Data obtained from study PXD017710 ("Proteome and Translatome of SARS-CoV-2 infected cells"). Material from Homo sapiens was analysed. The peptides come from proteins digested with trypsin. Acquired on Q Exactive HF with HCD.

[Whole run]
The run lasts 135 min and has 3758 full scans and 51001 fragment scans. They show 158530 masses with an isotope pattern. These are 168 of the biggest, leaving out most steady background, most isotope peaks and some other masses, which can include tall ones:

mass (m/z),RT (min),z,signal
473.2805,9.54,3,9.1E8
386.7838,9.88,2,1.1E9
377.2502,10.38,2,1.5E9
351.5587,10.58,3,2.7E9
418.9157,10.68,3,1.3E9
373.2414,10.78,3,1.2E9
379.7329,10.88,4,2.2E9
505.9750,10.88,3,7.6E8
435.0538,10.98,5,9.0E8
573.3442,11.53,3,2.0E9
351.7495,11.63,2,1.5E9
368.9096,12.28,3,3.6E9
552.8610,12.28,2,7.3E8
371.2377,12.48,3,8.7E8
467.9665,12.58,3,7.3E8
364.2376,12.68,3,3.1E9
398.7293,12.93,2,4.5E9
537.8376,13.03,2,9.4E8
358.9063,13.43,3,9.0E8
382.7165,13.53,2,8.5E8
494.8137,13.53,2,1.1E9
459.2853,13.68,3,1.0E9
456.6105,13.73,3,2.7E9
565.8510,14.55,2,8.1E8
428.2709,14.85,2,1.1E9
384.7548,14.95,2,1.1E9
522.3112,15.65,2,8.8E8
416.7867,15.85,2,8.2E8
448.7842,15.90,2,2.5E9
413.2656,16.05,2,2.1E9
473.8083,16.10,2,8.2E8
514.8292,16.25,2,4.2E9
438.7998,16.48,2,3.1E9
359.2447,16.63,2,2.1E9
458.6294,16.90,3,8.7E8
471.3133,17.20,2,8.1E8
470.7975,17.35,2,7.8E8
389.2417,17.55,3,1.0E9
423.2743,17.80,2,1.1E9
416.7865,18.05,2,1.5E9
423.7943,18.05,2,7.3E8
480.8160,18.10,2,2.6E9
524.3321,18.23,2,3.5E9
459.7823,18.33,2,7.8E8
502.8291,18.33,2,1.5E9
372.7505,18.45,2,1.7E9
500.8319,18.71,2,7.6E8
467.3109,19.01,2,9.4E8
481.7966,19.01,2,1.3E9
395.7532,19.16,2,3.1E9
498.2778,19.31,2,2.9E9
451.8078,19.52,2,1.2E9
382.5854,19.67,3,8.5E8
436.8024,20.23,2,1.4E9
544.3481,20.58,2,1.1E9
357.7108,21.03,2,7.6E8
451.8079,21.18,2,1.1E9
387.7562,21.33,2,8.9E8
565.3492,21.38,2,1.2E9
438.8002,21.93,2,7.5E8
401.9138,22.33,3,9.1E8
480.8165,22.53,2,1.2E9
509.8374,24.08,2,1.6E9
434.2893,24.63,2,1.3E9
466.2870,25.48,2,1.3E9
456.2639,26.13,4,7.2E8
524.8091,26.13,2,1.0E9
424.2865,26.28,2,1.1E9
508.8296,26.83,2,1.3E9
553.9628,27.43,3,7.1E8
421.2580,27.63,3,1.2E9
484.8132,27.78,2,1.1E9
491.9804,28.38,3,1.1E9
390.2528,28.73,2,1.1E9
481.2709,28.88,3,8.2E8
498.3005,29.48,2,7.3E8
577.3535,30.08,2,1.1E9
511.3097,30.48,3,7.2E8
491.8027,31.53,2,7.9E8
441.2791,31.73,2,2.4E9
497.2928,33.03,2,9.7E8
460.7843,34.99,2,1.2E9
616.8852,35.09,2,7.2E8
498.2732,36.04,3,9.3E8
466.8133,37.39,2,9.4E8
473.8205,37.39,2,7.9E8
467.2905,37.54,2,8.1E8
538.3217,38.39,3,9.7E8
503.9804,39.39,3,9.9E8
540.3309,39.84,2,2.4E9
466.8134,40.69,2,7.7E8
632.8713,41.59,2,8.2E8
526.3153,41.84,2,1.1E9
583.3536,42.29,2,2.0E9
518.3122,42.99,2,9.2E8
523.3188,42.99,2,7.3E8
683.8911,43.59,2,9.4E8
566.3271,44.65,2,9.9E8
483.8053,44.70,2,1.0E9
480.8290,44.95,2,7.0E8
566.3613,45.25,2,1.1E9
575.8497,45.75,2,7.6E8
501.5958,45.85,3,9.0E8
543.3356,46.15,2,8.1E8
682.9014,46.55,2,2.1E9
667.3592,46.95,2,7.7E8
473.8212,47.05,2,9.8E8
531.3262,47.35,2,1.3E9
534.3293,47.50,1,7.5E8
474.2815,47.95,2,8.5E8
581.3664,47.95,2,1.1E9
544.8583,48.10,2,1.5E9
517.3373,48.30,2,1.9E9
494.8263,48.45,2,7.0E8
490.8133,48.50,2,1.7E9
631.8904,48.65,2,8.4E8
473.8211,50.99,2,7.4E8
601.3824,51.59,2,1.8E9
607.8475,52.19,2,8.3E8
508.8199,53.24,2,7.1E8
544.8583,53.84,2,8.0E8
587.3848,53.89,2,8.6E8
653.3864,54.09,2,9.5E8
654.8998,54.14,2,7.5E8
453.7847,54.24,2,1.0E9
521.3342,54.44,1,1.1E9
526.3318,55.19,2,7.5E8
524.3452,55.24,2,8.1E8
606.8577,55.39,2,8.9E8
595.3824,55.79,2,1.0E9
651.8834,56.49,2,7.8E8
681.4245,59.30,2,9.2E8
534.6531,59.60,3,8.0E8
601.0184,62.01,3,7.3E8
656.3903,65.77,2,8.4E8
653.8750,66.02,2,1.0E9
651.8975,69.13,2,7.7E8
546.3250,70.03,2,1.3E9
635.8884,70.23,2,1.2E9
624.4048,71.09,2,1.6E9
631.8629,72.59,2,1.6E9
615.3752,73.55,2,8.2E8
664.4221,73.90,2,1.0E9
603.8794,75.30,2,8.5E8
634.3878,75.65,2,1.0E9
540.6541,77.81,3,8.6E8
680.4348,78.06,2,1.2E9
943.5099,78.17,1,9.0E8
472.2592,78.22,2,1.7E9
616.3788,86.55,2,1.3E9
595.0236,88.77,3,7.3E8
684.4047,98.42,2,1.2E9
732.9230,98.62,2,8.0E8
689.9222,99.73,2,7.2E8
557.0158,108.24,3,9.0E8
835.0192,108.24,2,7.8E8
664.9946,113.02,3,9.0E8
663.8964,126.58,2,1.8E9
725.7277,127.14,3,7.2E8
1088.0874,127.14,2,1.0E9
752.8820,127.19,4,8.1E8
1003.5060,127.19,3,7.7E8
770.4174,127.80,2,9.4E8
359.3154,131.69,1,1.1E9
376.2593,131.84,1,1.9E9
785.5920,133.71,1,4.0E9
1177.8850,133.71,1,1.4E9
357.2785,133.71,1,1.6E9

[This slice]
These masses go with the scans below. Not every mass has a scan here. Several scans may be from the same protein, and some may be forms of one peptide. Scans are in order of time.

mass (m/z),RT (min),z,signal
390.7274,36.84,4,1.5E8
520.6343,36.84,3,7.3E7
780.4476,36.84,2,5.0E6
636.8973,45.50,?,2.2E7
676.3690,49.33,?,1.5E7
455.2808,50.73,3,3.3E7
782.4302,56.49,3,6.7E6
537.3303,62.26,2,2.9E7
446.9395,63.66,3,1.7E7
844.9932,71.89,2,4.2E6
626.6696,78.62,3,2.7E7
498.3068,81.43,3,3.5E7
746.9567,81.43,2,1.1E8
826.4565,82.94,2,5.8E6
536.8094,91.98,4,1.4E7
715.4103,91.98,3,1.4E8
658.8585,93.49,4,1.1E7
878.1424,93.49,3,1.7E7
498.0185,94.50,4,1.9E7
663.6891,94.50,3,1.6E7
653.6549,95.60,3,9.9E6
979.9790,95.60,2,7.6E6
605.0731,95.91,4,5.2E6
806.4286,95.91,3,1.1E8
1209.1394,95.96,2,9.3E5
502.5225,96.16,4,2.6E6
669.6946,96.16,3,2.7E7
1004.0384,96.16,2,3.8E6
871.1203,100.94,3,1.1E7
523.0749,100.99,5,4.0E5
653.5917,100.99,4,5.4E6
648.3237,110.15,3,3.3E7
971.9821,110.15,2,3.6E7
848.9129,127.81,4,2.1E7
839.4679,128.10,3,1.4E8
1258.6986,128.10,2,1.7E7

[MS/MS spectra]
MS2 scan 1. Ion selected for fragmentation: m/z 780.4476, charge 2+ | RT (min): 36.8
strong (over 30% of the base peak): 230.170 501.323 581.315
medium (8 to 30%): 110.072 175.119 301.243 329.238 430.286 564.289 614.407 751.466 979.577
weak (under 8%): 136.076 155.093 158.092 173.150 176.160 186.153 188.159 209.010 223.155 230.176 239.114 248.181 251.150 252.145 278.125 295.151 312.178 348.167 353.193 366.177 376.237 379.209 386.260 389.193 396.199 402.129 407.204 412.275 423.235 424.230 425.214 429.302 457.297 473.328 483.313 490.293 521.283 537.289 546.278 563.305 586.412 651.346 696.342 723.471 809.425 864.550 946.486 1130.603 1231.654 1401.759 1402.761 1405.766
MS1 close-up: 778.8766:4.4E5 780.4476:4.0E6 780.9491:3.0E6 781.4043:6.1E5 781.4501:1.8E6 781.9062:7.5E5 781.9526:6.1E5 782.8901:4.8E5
Peptide call: (tmt)-VTAIHIDPATHR - secure
Fragment assignments: 110.072 H immonium, 158.092 y1-NH3, 175.119 y1, 223.155 int IH-CO, 230.170 whole tag, 239.114 int TH, 251.150 int IH, 295.151 y2-NH3, 301.243 a1, 312.178 y2, 329.238 b1, 366.177 int HID, 396.199 y3-NH3, 407.204 int PATH, 412.275 b2-H2O, 423.235 int TAIH, 430.286 b2, 473.328 a3, 483.313 b3-H2O, 490.293 b7^2+, 501.323 b3, 521.283 y9-H2O^2+, 563.305 y5-H2O, 564.289 y5-NH3, 581.315 y5, 586.412 a4, 614.407 b4, 696.342 y6, 723.471 a5, 751.466 b5, 809.425 y7, 864.550 b6, 946.486 y8, 979.577 b7, 1130.603 y10, 1231.654 y11

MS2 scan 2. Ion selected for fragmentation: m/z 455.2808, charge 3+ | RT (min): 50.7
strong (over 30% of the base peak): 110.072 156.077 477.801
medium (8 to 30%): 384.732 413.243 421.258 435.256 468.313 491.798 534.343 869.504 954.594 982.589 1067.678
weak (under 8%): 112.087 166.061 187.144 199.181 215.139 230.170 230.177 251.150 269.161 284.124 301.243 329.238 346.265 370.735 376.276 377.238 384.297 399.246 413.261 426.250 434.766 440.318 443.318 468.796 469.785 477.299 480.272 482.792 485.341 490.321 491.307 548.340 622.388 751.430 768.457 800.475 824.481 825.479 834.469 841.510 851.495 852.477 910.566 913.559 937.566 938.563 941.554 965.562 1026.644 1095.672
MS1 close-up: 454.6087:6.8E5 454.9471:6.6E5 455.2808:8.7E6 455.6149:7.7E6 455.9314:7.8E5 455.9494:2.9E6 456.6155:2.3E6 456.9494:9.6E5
Peptide call: (tmt)-VRPGETLLIH - secure
Fragment assignments: 110.072 H immonium, 112.087 R-NH3 immonium, 156.077 y1, 187.144 int TL-CO, 215.139 int TL, 230.170 whole tag, 251.150 y2-H2O, 269.161 y2, 284.124 int PGE, 301.243 a1, 329.238 b1, 384.732 b5^2+, 426.250 b6-H2O^2+, 435.256 b6^2+, 468.313 b2-NH3, 482.792 b7-H2O^2+, 485.341 b2, 491.798 b7^2+, 548.340 b8^2+, 622.388 b4-NH3, 751.430 b5-NH3, 768.457 b5, 841.510 a6, 851.495 b6-H2O, 852.477 b6-NH3, 869.504 b6, 954.594 a7, 965.562 b7-NH3, 982.589 b7, 1067.678 a8, 1095.672 b8

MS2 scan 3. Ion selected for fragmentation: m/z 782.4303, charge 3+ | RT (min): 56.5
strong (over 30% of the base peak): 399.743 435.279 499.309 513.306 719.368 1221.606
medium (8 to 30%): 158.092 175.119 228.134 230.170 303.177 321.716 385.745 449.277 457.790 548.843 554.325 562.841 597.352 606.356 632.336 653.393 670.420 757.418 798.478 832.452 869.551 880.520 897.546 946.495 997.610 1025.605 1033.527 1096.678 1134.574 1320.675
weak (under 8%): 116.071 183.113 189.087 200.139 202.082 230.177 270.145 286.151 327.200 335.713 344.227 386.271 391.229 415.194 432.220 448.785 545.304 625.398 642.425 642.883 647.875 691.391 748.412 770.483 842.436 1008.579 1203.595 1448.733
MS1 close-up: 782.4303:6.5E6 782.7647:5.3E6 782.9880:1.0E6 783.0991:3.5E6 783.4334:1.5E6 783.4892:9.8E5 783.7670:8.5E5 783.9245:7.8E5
Peptide call: (tmt)-RQGVQVQVSTSNISSLEGAR - secure
Fragment assignments: 158.092 y1-NH3, 175.119 y1, 189.087 int ST, 200.139 int VQ-CO, 202.082 int SN, 228.134 int VQ, 230.170 whole tag, 286.151 y3-NH3, 303.177 y3, 327.200 b4-NH3^2+, 335.713 b4^2+, 386.271 b1, 391.229 b5-NH3^2+, 399.743 b5^2+, 415.194 y4-NH3, 432.220 y4, 449.277 b6^2+, 513.306 b7^2+, 545.304 y5, 554.325 b3-NH3, 562.841 b8^2+, 597.352 b9-H2O^2+, 606.356 b9^2+, 632.336 y6, 642.425 a4, 647.875 b10-H2O^2+, 653.393 b4-NH3, 670.420 b4, 691.391 b11-H2O^2+, 719.368 y7, 748.412 b12-H2O^2+, 757.418 b12^2+, 770.483 a5, 798.478 b5, 832.452 y8, 869.551 a6, 880.520 b6-NH3, 897.546 b6, 946.495 y9, 997.610 a7, 1008.579 b7-NH3, 1025.605 b7, 1033.527 y10, 1134.574 y11, 1203.595 y12-H2O, 1221.606 y12, 1320.675 y13, 1448.733 y14

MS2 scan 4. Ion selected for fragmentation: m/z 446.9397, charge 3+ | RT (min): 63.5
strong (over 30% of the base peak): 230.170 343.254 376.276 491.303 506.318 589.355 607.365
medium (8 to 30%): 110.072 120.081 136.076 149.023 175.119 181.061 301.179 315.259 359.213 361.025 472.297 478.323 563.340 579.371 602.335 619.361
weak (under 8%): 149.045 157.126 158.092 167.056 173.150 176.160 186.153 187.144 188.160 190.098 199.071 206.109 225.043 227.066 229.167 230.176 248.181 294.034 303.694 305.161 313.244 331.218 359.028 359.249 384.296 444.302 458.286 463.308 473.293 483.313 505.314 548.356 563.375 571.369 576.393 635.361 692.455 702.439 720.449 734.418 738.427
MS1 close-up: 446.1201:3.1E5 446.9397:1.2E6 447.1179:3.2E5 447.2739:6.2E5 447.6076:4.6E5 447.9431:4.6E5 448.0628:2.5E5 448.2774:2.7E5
Peptide call: (tmt)-LYTLQDK(tmt) - secure
Fragment assignments: 136.076 Y immonium, 230.170 whole tag, 301.179 y3-H2O^2+, 315.259 a1, 343.254 b1, 359.249 y1-NH3, 376.276 y1, 473.293 y2-H2O, 478.323 a2, 491.303 y2, 506.318 b2, 579.371 a3, 589.355 b3-H2O, 602.335 y3-NH3, 607.365 b3, 619.361 y3, 692.455 a4, 702.439 b4-H2O, 720.449 b4

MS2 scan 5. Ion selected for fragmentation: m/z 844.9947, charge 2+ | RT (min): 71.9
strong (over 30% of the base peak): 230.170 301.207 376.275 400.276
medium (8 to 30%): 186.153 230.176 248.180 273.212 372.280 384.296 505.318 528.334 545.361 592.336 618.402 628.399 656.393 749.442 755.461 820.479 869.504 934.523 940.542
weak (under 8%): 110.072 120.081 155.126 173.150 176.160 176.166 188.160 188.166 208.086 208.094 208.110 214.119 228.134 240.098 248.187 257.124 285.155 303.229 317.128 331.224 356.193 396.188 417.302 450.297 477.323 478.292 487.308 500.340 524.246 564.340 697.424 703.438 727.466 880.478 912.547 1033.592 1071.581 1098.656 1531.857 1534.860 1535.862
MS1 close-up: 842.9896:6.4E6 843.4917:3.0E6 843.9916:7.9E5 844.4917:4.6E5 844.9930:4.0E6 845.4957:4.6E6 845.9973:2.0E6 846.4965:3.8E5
Peptide call: (tmt)-AVQQVNAMIEK(tmt) - secure
Fragment assignments: 214.119 int VN, 228.134 int VQ, 230.170 whole tag, 257.124 int QQ, 273.212 a1, 285.155 int VNA, 301.207 b1, 317.128 int NAM, 356.193 int VQQ, 372.280 a2, 376.275 y1, 400.276 b2, 487.308 y2-H2O, 500.340 a3, 505.318 y2, 528.334 b3, 618.402 y3, 628.399 a4, 656.393 b4, 727.466 a5, 749.442 y4, 755.461 b5, 820.479 y5, 869.504 b6, 912.547 a7, 934.523 y6, 940.542 b7, 1033.592 y7, 1071.581 b8

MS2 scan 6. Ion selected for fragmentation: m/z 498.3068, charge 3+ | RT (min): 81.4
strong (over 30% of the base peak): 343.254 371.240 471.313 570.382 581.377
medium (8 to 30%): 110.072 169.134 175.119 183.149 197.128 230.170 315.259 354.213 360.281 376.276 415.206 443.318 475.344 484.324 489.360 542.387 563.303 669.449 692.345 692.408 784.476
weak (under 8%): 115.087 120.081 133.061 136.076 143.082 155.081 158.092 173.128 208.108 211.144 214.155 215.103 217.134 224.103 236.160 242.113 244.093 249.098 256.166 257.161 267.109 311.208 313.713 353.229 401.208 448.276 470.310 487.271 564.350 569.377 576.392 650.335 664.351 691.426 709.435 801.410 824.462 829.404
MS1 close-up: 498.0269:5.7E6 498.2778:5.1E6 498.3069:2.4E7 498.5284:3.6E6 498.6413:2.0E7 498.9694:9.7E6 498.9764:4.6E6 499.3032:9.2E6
Peptide call: (tmt)-LQVVDQPLPVR - secure
Fragment assignments: 158.092 y1-NH3, 169.134 int PV-CO, 175.119 y1, 183.149 int PL-CO, 197.128 int PV, 211.144 int PL, 215.103 int VD, 230.170 whole tag, 244.093 int DQ, 257.161 y2-NH3, 315.259 a1, 343.254 b1, 353.229 y3-H2O, 354.213 y3-NH3, 371.240 y3, 443.318 a2, 471.313 b2, 484.324 y4, 542.387 a3, 564.350 y5-NH3, 570.382 b3, 581.377 y5, 669.449 b4, 692.408 y6-NH3, 709.435 y6, 784.476 b5, 824.462 y7

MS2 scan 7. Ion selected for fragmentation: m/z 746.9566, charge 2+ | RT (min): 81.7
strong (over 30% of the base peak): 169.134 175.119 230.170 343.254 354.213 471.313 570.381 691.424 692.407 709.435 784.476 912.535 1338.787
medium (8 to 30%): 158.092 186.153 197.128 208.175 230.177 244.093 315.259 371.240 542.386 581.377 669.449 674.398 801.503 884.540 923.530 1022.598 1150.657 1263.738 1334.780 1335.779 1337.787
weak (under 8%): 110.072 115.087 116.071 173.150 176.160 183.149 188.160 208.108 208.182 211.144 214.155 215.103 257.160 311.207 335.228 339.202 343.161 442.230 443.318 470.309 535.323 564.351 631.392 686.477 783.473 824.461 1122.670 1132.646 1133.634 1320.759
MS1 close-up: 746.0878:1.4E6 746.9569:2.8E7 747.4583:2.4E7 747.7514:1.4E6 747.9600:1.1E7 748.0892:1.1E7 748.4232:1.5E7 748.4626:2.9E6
Same neutral mass as scan 6, in a different charge state and at about the same time. Shared peaks include scan 6's b3, b4, b5, y1, y3, y5, y6 and y7.
Peptide call: (tmt)-LQVVDQPLPVR - secure
Fragment assignments: 158.092 y1-NH3, 169.134 int PV-CO, 175.119 y1, 183.149 int PL-CO, 197.128 int PV, 211.144 int PL, 215.103 int VD, 230.170 whole tag, 244.093 int DQ, 257.160 y2-NH3, 315.259 a1, 339.202 int QPL, 343.161 int VDQ, 343.254 b1, 354.213 y3-NH3, 371.240 y3, 442.230 int QVVD, 443.318 a2, 471.313 b2, 542.386 a3, 564.351 y5-NH3, 570.381 b3, 581.377 y5, 669.449 b4, 692.407 y6-NH3, 709.435 y6, 784.476 b5, 824.461 y7, 884.540 a6, 912.535 b6, 923.530 y8, 1022.598 y9, 1122.670 b8, 1132.646 y10-H2O, 1133.634 y10-NH3, 1150.657 y10

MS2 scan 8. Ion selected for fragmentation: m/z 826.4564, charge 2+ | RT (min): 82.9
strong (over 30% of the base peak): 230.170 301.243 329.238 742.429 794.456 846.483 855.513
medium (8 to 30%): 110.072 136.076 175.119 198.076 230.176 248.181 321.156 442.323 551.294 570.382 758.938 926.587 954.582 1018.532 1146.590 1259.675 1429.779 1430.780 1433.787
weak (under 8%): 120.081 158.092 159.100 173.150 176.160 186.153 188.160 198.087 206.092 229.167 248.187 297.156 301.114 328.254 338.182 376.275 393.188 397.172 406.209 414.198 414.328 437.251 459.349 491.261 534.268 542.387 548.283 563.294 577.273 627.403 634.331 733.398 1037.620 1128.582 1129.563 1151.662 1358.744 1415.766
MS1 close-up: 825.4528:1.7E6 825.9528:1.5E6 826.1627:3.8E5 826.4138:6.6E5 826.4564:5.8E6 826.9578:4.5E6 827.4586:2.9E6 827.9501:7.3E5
Peptide call: (tmt)-VLQGDLVM(ox)NVYR - secure
Fragment assignments: 136.076 Y immonium, 158.092 y1-NH3, 175.119 y1, 230.170 whole tag, 301.114 int QGD, 301.243 a1, 321.156 y2-NH3, 329.238 b1, 338.182 y2, 414.198 int LQGD, 414.328 a2, 437.251 y3, 442.323 b2, 534.268 y4-NH3, 542.387 a3, 551.294 y4, 570.382 b3, 627.403 b4, 634.331 y5-CH4SO, 733.398 y6-CH4SO, 742.429 b5, 794.456 precursor-CH4SO^2+, 846.483 y7-CH4SO, 855.513 b6, 926.587 a7, 954.582 b7, 1018.532 y9-CH4SO, 1037.620 b8-CH4SO, 1146.590 y10-CH4SO, 1151.662 b9-CH4SO, 1259.675 y11-CH4SO

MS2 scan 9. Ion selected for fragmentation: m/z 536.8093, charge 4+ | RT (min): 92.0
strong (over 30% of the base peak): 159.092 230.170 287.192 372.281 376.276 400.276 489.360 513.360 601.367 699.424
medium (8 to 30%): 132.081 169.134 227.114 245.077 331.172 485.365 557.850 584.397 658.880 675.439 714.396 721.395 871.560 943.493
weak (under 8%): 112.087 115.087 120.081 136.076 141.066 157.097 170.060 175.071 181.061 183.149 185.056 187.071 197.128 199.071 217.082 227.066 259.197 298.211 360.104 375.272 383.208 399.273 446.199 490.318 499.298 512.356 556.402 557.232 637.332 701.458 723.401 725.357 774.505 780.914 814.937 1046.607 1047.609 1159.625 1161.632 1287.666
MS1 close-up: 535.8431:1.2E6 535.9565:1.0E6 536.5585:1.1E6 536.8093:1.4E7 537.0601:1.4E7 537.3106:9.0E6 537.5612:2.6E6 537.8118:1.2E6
Peptide call: (tmt)-GILADEDSSRPVWLK(tmt) - secure
Fragment assignments: 112.087 R-NH3 immonium, 159.092 W immonium, 169.134 int PV-CO, 175.071 int SS, 187.071 int AD, 197.128 int PV, 217.082 int DE-CO, 227.066 int DE-H2O, 230.170 whole tag, 245.077 int DE, 259.197 a1, 287.192 b1, 298.211 int ILA, 331.172 int SSR, 360.104 int DED, 372.281 a2, 376.276 y1, 383.208 int PVW, 400.276 b2, 446.199 int DSSR, 485.365 a3, 489.360 y2, 513.360 b3, 556.402 a4, 557.850 y7^2+, 584.397 b4, 601.367 y8^2+, 637.332 b10^2+, 658.880 y9^2+, 675.439 y3, 699.424 b5, 714.396 y10-H2O^2+, 723.401 y10^2+, 774.505 y4, 780.914 y11^2+, 871.560 y5, 943.493 b7

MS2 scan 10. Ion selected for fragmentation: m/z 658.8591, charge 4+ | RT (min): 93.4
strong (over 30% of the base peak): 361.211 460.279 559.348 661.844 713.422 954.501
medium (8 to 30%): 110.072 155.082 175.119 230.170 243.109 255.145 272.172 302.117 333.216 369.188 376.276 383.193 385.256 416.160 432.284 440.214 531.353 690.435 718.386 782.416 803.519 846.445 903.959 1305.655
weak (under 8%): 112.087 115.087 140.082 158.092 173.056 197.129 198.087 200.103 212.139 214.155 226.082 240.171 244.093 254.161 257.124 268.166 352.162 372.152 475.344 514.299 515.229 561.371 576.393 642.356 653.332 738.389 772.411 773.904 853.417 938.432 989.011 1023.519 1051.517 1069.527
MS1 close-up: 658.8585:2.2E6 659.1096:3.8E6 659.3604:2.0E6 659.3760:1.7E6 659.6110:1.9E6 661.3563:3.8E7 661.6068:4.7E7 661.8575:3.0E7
Peptide call: (tmt)-MVVPGLDGAQIPRDPSQQELPR - secure
Fragment assignments: 112.087 R-NH3 immonium, 155.082 int PG, 158.092 y1-NH3, 173.056 int DG, 175.119 y1, 197.129 int VP, 200.103 int AQ, 230.170 whole tag, 244.093 int DGA, 254.161 y2-H2O, 255.145 y2-NH3, 257.124 int QQ, 268.166 int PGL, 272.172 y2, 333.216 a1, 361.211 b1, 369.188 int PRD, 372.152 int DGAQ, 383.193 int PGLD, 385.256 y3, 432.284 a2, 440.214 int PGLDG, 460.279 b2, 514.299 y4, 531.353 a3, 559.348 b3, 642.356 y5, 653.332 y11-NH3^2+, 661.844 y11^2+, 713.422 b5, 718.386 y12^2+, 773.904 y13-NH3^2+, 782.416 y13^2+, 846.445 y15^2+, 903.959 y16^2+, 954.501 y8, 989.011 y18^2+, 1051.517 y9-H2O, 1069.527 y9, 1305.655 y11-NH3

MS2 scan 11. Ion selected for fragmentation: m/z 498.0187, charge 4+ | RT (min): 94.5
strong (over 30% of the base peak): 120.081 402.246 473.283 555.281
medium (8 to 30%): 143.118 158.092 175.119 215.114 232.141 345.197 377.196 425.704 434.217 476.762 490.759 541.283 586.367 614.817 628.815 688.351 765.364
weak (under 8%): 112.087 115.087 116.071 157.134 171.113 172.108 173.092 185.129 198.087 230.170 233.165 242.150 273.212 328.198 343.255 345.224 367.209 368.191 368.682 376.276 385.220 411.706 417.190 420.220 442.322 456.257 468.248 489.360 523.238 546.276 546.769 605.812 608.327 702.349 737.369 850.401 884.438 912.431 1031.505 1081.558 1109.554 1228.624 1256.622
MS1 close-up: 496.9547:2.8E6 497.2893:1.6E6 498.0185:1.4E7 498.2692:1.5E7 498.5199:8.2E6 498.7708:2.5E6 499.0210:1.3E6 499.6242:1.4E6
Peptide call: (tmt)-DHRDNLEFFLAGIGR - secure
Fragment assignments: 112.087 R-NH3 immonium, 120.081 F immonium, 143.118 int GI-CO, 157.134 int LA-CO, 158.092 y1-NH3, 171.113 int GI, 175.119 y1, 185.129 int LA, 215.114 y2-NH3, 230.170 whole tag, 232.141 y2, 242.150 int LAG, 328.198 y3-NH3, 345.197 b1, 345.224 y3, 368.191 b4-H2O^2+, 368.682 b4-NH3^2+, 377.196 b4^2+, 385.220 y4-NH3, 402.246 y4, 425.704 b5-NH3^2+, 434.217 b5^2+, 456.257 y5-NH3, 473.283 y5, 490.759 b6^2+, 523.238 int HRDN, 546.276 b7-H2O^2+, 546.769 b7-NH3^2+, 555.281 b7^2+, 586.367 y6, 628.815 b8^2+, 702.349 b9^2+, 850.401 b5-NH3, 1081.558 a7, 1109.554 b7, 1228.624 a8, 1256.622 b8

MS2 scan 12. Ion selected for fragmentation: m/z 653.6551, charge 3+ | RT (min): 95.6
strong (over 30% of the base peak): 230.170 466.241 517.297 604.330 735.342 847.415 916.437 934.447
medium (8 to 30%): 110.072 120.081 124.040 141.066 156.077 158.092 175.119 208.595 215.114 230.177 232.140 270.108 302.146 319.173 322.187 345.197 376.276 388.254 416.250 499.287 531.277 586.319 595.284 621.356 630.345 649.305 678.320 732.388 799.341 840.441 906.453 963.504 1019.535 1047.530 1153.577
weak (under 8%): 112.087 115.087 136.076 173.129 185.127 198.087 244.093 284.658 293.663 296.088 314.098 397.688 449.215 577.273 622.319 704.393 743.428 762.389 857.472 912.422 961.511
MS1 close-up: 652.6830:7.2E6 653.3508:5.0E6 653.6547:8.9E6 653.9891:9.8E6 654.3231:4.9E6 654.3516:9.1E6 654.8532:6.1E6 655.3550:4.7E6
Peptide call: (tmt)-WTSQDSLLGM(ox)EFSGR - secure
Fragment assignments: 112.087 R-NH3 immonium, 120.081 F immonium, 158.092 y1-NH3, 175.119 y1, 215.114 y2-NH3, 230.170 whole tag, 232.140 y2, 244.093 int QD, 302.146 y3-NH3, 319.173 y3, 388.254 a1, 416.250 b1, 449.215 y4-NH3, 466.241 y4, 499.287 b2-H2O, 517.297 b2, 577.273 y5-H2O, 586.319 b3-H2O, 595.284 y5, 604.330 b3, 678.320 y12^2+, 704.393 a4, 732.388 b4, 735.342 y7-CH4SO, 799.341 y7, 847.415 b5, 906.453 a6, 912.422 y8, 916.437 b6-H2O, 934.447 b6, 961.511 y9-CH4SO, 1019.535 a7, 1047.530 b7
Probable second peptide in the scan: (tmt)-DWVLNEFR, charge 2, m/z 654.35; its peaks: 322.187 y2, 531.277 b2, 630.345 b3, 743.428 b4, 857.472 b5, 963.504 y7

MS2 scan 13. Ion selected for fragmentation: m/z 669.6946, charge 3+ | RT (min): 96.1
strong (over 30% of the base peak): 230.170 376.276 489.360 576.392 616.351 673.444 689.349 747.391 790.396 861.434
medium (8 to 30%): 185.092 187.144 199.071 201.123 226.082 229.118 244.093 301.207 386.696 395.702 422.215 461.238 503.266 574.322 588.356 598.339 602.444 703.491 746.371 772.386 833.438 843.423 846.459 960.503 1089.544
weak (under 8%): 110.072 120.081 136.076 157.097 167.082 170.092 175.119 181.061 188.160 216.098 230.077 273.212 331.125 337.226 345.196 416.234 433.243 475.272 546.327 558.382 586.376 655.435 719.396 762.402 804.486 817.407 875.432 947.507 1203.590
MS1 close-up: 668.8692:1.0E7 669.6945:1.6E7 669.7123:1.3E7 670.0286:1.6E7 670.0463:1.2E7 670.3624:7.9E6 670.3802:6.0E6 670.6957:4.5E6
Peptide call: (tmt)-AC(cam)LDTAVENMPSLK(tmt) - secure
Fragment assignments: 157.097 int PS-CO, 167.082 int PS-H2O, 185.092 int PS, 201.123 int SL, 216.098 int EN-CO, 226.082 int EN-H2O, 229.118 int LD, 230.170 whole tag, 244.093 int EN, 273.212 a1, 301.207 b1, 337.226 y4^2+, 376.276 y1, 433.243 a2, 461.238 b2, 489.360 y2, 546.327 a3, 558.382 y3-H2O, 574.322 b3, 576.392 y3, 655.435 y4-H2O, 673.444 y4, 689.349 b4, 762.402 a5, 772.386 b5-H2O, 790.396 b5, 804.486 y5, 833.438 a6, 843.423 b6-H2O, 861.434 b6, 960.503 b7, 1089.544 b8, 1203.590 b9
Probable second peptide in the scan: (tmt)-DASLMVTNDGATILK(tmt), charge 3, m/z 669.71; its peaks: 416.234 b2, 503.266 b3, 602.444 y3, 616.351 b4, 703.491 y4, 747.391 b5, 846.459 b6, 947.507 b7

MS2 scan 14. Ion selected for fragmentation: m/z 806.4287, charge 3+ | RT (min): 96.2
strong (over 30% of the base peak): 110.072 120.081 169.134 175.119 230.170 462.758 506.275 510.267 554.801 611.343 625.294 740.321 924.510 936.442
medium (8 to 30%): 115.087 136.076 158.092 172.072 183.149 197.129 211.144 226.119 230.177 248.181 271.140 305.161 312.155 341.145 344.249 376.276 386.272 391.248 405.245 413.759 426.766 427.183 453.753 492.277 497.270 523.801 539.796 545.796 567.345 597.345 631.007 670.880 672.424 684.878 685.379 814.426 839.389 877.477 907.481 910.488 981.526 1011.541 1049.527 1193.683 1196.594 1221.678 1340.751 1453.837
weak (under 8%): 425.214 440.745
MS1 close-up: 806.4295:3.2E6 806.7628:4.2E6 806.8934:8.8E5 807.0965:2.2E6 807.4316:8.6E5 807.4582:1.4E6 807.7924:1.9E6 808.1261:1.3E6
Peptide call: (tmt)-RPTPQDSPIFLPVDDTSFR - secure
Fragment assignments: 120.081 F immonium, 158.092 y1-NH3, 169.134 int PV-CO, 175.119 y1, 183.149 int PI-CO, 197.129 int PV, 211.144 int PI, 226.119 int PQ, 230.170 whole tag, 305.161 y2-NH3, 312.155 int PVD, 341.145 int PQD, 386.272 b1, 405.245 b5^2+, 427.183 int PVDD, 453.753 b6-H2O^2+, 462.758 b6^2+, 497.270 b7-H2O^2+, 506.275 b7^2+, 510.267 y4, 545.796 b8-H2O^2+, 554.801 b8^2+, 567.345 b3-NH3, 611.343 b9^2+, 625.294 y5, 684.878 b10^2+, 685.379 b10^2+ isotope, 740.321 y6, 839.389 y7, 907.481 b6-NH3, 924.510 b6, 936.442 y8, 1011.541 b7, 1049.527 y9, 1193.683 a9, 1196.594 y10, 1221.678 b9

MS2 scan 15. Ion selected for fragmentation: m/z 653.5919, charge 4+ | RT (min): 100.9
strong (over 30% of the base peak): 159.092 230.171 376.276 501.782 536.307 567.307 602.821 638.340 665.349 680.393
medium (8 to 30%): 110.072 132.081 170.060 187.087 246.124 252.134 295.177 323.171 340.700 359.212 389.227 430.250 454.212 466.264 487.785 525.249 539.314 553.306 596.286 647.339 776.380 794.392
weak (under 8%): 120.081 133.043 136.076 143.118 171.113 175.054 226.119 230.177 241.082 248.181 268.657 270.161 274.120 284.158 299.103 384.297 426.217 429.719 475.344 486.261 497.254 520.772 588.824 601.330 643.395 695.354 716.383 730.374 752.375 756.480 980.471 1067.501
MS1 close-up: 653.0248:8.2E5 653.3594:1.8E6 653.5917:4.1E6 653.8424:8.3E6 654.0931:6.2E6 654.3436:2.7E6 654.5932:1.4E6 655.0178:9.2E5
Peptide call: (tmt)-EAHLPPGAMAAVGLSWEEC(cam)K(tmt) - secure
Fragment assignments: 110.072 H immonium, 133.043 C(cam) immonium, 143.118 int AV-CO, 159.092 W immonium, 171.113 int AV, 226.119 int PGA, 230.171 whole tag, 246.124 int SW-CO, 252.134 int PPG, 268.657 y2^2+, 274.120 int SW, 284.158 b3^2+, 323.171 int PPGA, 340.700 b4^2+, 359.212 b1, 376.276 y1, 389.227 b5^2+, 430.250 b2, 454.212 int PPGAM, 466.264 b7^2+, 501.782 b8^2+, 525.249 y6-H2O^2+, 536.307 y2, 539.314 a3, 567.307 b3, 602.821 b10^2+, 638.340 b11^2+, 647.339 y3-H2O, 665.349 y3, 680.393 b4, 695.354 y10-H2O^2+, 716.383 b13^2+, 776.380 y4-H2O, 794.392 y4, 980.471 y5, 1067.501 y6

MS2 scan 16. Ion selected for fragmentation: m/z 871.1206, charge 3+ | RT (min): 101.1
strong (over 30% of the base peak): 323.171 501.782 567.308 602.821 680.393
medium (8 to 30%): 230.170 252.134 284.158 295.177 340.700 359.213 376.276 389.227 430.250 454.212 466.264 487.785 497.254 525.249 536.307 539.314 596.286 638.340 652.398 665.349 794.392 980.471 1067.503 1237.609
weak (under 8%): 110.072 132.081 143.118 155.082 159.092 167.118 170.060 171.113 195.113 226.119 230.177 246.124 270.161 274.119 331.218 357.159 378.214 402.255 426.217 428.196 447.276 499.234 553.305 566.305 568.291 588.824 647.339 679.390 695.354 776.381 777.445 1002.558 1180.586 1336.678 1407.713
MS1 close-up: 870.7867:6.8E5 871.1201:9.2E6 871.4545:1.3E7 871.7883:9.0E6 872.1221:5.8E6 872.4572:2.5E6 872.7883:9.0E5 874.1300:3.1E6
The same neutral mass as scan 15, in a different charge state and at about the same time. The peaks in common include that scan's b10^2+, b11^2+, y1, y2, y3, y4, y5 and y6.
Peptide call: (tmt)-EAHLPPGAMAAVGLSWEEC(cam)K(tmt) - secure
Fragment assignments: 110.072 H immonium, 143.118 int AV-CO, 155.082 int PG, 159.092 W immonium, 167.118 int PP-CO, 171.113 int AV, 195.113 int PP, 226.119 int PGA, 230.170 whole tag, 246.124 int SW-CO, 252.134 int PPG, 274.119 int SW, 284.158 b3^2+, 323.171 int PPGA, 331.218 a1, 340.700 b4^2+, 357.159 int PGAM, 359.213 b1, 376.276 y1, 389.227 b5^2+, 402.255 a2, 428.196 int PGAMA, 430.250 b2, 454.212 int PPGAM, 466.264 b7^2+, 499.234 int PGAMAA, 501.782 b8^2+, 525.249 y6-H2O^2+, 536.307 y2, 539.314 a3, 567.308 b3, 602.821 b10^2+, 638.340 b11^2+, 647.339 y3-H2O, 652.398 a4, 665.349 y3, 680.393 b4, 695.354 y10-H2O^2+, 776.381 y4-H2O, 777.445 b5, 794.392 y4, 980.471 y5, 1002.558 b8, 1067.503 y6, 1180.586 y7, 1237.609 y8, 1336.678 y9, 1407.713 y10

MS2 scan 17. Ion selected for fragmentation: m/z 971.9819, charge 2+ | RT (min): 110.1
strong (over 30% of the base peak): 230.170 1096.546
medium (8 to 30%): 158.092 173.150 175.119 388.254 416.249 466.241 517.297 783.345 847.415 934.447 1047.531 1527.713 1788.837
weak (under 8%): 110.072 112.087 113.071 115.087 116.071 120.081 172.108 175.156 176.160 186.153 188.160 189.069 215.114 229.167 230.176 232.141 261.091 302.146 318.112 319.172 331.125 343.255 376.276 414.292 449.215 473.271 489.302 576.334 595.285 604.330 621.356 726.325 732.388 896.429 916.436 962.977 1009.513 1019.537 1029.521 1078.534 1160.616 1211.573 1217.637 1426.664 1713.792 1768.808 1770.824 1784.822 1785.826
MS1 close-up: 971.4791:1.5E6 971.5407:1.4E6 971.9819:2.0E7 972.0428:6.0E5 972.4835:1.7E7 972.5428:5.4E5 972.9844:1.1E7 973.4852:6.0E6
Relative to scan 12, this peptide measures about 15.99 Da lighter. Shared peaks include scan 12's b5, b6, b7, y1, y2, y3, y4 and y5. Shifted by that mass: scan 12's y7 to 783.345, y8 to 896.429.
Peptide call: (tmt)-WTSQDSLLGMEFSGR - secure
Fragment assignments: 112.087 R-NH3 immonium, 120.081 F immonium, 158.092 y1-NH3, 175.119 y1, 189.069 int GM, 215.114 y2-NH3, 230.170 whole tag, 232.141 y2, 261.091 int ME, 302.146 y3-NH3, 318.112 int GME, 319.172 y3, 331.125 int SQD, 388.254 a1, 416.249 b1, 449.215 y4-NH3, 466.241 y4, 489.302 a2, 517.297 b2, 576.334 a3, 595.285 y5, 604.330 b3, 726.325 y6, 732.388 b4, 783.345 y7, 847.415 b5, 896.429 y8, 916.436 b6-H2O, 934.447 b6, 962.977 precursor-H2O^2+, 1009.513 y9, 1019.537 a7, 1029.521 b7-H2O, 1047.531 b7, 1078.534 y10-H2O, 1096.546 y10, 1160.616 b8, 1211.573 y11, 1217.637 b9, 1426.664 y13, 1527.713 y14

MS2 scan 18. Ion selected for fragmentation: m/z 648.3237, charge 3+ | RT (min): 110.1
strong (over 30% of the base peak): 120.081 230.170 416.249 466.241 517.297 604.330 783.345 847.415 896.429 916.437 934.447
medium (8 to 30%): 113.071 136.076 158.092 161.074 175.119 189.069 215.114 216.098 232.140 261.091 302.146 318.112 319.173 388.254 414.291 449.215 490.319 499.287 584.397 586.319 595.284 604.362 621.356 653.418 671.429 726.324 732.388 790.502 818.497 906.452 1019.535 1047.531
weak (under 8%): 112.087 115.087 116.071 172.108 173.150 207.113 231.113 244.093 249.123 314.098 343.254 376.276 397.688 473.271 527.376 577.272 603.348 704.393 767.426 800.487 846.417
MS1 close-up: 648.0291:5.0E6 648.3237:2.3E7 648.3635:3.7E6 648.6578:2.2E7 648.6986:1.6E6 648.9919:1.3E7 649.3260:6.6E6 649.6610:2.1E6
The same neutral mass as scan 17, at another charge and at about the same time. Recurring here: that scan's y1, y2, y3, y4, y5, y6, y7 and y8.
Peptide call: (tmt)-WTSQDSLLGMEFSGR - secure
Fragment assignments: 112.087 R-NH3 immonium, 120.081 F immonium, 158.092 y1-NH3, 161.074 int GM-CO, 175.119 y1, 189.069 int GM, 215.114 y2-NH3, 216.098 int SQ, 230.170 whole tag, 232.140 y2, 244.093 int QD, 261.091 int ME, 302.146 y3-NH3, 318.112 int GME, 319.173 y3, 388.254 a1, 416.249 b1, 449.215 y4-NH3, 466.241 y4, 499.287 b2-H2O, 517.297 b2, 577.272 y5-H2O, 586.319 b3-H2O, 595.284 y5, 604.330 b3, 704.393 a4, 726.324 y6, 732.388 b4, 783.345 y7, 847.415 b5, 896.429 y8, 906.452 a6, 916.437 b6-H2O, 934.447 b6, 1019.535 a7, 1047.531 b7

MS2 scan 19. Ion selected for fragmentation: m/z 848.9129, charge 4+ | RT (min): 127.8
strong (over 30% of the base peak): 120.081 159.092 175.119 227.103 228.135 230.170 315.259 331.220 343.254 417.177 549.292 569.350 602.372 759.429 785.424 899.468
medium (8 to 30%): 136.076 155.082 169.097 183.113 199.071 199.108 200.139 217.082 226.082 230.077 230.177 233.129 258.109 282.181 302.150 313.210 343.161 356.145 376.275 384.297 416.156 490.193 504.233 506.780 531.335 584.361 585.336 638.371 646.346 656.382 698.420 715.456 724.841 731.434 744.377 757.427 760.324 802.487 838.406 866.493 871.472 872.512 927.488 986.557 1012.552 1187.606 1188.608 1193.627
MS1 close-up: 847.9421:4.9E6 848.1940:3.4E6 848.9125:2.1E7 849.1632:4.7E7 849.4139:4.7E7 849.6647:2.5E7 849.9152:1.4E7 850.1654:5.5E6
Peptide call: (tmt)-LPESENLQEFWDNLIGGVDMVTDDDRR - probable
Fragment assignments: 120.081 F immonium, 159.092 W immonium, 175.119 y1, 199.071 int ES-H2O, 199.108 int PE-CO, 200.139 int NL-CO, 217.082 int ES, 227.103 int PE, 228.135 int NL, 230.077 int DN, 230.170 whole tag, 258.109 int QE, 313.210 y2-H2O, 315.259 a1, 331.220 y2, 343.161 int DNL, 343.254 b1, 416.156 int WDN, 504.233 y8^2+, 569.350 b3, 638.371 b4-H2O, 656.382 b4, 724.841 y13^2+, 757.427 a5, 760.324 y6-NH3, 785.424 b5, 838.406 y15^2+, 871.472 a6, 899.468 b6, 1012.552 b7

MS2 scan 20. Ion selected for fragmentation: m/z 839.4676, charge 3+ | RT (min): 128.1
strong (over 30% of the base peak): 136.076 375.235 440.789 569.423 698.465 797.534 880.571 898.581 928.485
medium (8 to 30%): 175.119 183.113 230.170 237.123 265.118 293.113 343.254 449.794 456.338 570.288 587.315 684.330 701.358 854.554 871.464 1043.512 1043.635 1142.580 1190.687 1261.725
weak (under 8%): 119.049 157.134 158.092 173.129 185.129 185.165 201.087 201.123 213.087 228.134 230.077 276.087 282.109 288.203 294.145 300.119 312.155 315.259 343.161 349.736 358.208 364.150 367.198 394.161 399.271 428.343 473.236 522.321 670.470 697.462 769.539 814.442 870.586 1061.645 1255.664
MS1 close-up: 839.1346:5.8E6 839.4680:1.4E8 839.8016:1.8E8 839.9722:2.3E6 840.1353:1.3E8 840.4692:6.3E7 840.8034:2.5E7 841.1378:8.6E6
Peptide call: (tmt)-LLLEVTYEAIVDGGINPDSLR - secure
Fragment assignments: 136.076 Y immonium, 157.134 int AI-CO, 158.092 y1-NH3, 173.129 int VT-CO, 175.119 y1, 183.113 int VT-H2O, 185.129 int AI, 201.087 int EA, 201.123 int VT, 213.087 int PD, 228.134 int IN, 230.077 int DGG, 230.170 whole tag, 237.123 y4-NH3^2+, 265.118 int TY, 282.109 int PDS-H2O, 288.203 y2, 293.113 int YE, 300.119 int PDS, 315.259 a1, 343.161 int DGGI, 343.254 b1, 358.208 y3-NH3, 364.150 int YEA, 375.235 y3, 394.161 int TYE, 428.343 a2, 456.338 b2, 473.236 y4-NH3, 569.423 b3, 570.288 y5-NH3, 587.315 y5, 670.470 a4, 684.330 y6-NH3, 698.465 b4, 701.358 y6, 769.539 a5, 797.534 b5, 814.442 y7, 870.586 a6, 871.464 y8, 880.571 b6-H2O, 898.581 b6, 928.485 y9, 1043.512 y10, 1043.635 b7-H2O, 1061.645 b7, 1142.580 y11, 1190.687 b8, 1255.664 y12, 1261.725 b9

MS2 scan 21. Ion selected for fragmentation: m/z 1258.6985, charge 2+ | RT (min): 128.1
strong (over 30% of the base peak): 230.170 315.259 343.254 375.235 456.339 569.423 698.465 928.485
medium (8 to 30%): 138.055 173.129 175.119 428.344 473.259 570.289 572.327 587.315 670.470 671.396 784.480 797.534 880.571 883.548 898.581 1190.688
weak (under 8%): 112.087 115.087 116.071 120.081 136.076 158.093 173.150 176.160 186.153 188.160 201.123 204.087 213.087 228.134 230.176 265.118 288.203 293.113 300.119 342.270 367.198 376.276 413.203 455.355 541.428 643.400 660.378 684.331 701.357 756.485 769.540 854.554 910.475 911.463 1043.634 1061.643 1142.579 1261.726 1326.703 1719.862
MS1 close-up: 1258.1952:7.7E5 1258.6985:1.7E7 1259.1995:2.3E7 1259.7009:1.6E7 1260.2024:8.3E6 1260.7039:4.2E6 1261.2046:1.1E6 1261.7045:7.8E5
Same neutral mass as scan 20, in a different charge state and at about the same time. Recurring here: scan 20's b9, y1, y2, y3, y5, y6, y9 and y11.
Peptide call: (tmt)-LLLEVTYEAIVDGGINPDSLR - secure
Fragment assignments: 112.087 R-NH3 immonium, 136.076 Y immonium, 158.093 y1-NH3, 173.129 int VT-CO, 175.119 y1, 201.123 int VT, 213.087 int PD, 228.134 int IN, 230.170 whole tag, 265.118 int TY, 288.203 y2, 293.113 int YE, 300.119 int PDS, 315.259 a1, 343.254 b1, 375.235 y3, 413.203 int PDSL, 428.344 a2, 456.339 b2, 541.428 a3, 569.423 b3, 570.289 y5-NH3, 587.315 y5, 670.470 a4, 684.331 y6-NH3, 698.465 b4, 701.357 y6, 769.540 a5, 797.534 b5, 880.571 b6-H2O, 898.581 b6, 910.475 y9-H2O, 911.463 y9-NH3, 928.485 y9, 1043.634 b7-H2O, 1061.643 b7, 1142.579 y11, 1190.688 b8, 1261.726 b9, 1326.703 y13, 1719.862 y16

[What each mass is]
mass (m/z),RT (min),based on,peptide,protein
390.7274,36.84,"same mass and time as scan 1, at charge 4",(tmt)-VTAIHIDPATHR,FASN
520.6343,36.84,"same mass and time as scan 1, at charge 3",(tmt)-VTAIHIDPATHR,FASN
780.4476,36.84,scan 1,(tmt)-VTAIHIDPATHR,FASN
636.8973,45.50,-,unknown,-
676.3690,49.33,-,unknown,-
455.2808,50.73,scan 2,(tmt)-VRPGETLLIH,FASN
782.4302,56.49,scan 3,(tmt)-RQGVQVQVSTSNISSLEGAR,FASN
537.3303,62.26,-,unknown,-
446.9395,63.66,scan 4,(tmt)-LYTLQDK(tmt),FASN
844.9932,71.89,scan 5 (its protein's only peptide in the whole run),(tmt)-AVQQVNAMIEK(tmt),DHPS (rests on one peptide)
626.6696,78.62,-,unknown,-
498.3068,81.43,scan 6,(tmt)-LQVVDQPLPVR,FASN
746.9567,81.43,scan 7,(tmt)-LQVVDQPLPVR,FASN
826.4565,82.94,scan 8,(tmt)-VLQGDLVM(ox)NVYR,FASN
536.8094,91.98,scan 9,(tmt)-GILADEDSSRPVWLK(tmt),FASN
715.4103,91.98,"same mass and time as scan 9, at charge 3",(tmt)-GILADEDSSRPVWLK(tmt),FASN
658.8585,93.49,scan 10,(tmt)-MVVPGLDGAQIPRDPSQQELPR,FASN
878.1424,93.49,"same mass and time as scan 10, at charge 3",(tmt)-MVVPGLDGAQIPRDPSQQELPR,FASN
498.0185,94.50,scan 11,(tmt)-DHRDNLEFFLAGIGR,FASN
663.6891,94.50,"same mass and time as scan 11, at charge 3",(tmt)-DHRDNLEFFLAGIGR,FASN
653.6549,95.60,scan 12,(tmt)-WTSQDSLLGM(ox)EFSGR,FASN
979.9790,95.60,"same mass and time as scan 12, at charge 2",(tmt)-WTSQDSLLGM(ox)EFSGR,FASN
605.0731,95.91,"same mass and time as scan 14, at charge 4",(tmt)-RPTPQDSPIFLPVDDTSFR,FASN
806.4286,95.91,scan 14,(tmt)-RPTPQDSPIFLPVDDTSFR,FASN
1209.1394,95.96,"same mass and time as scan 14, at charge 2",(tmt)-RPTPQDSPIFLPVDDTSFR,FASN
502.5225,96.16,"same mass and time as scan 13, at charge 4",(tmt)-AC(cam)LDTAVENMPSLK(tmt),FASN
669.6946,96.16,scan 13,(tmt)-AC(cam)LDTAVENMPSLK(tmt),FASN
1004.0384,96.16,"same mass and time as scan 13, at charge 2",(tmt)-AC(cam)LDTAVENMPSLK(tmt),FASN
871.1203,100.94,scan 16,(tmt)-EAHLPPGAMAAVGLSWEEC(cam)K(tmt),FASN
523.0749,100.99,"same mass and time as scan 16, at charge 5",(tmt)-EAHLPPGAMAAVGLSWEEC(cam)K(tmt),FASN
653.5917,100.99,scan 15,(tmt)-EAHLPPGAMAAVGLSWEEC(cam)K(tmt),FASN
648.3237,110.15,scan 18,(tmt)-WTSQDSLLGMEFSGR,FASN
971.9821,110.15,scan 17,(tmt)-WTSQDSLLGMEFSGR,FASN
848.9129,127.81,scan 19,(tmt)-LPESENLQEFWDNLIGGVDMVTDDDRR,FASN
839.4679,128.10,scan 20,(tmt)-LLLEVTYEAIVDGGINPDSLR,FASN
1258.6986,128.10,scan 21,(tmt)-LLLEVTYEAIVDGGINPDSLR,FASN

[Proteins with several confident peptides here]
- Scans 1, 2, 3, 4, 6, 7, 8, 9, 10, 11, 12, 13, 14, 15, 16, 17, 18, 19, 20 and 21: 15 peptides of Fatty acid synthase (FASN, P49327). These scans cover residues 13-39, 81-101, 374-384, 612-631, 788-802, 1052-1063, 1066-1072, 1159-1180, 1226-1239, 1405-1423, 1430-1444, 1496-1507, 1592-1606, 1665-1674 and 1934-1953 of its 2511 residues.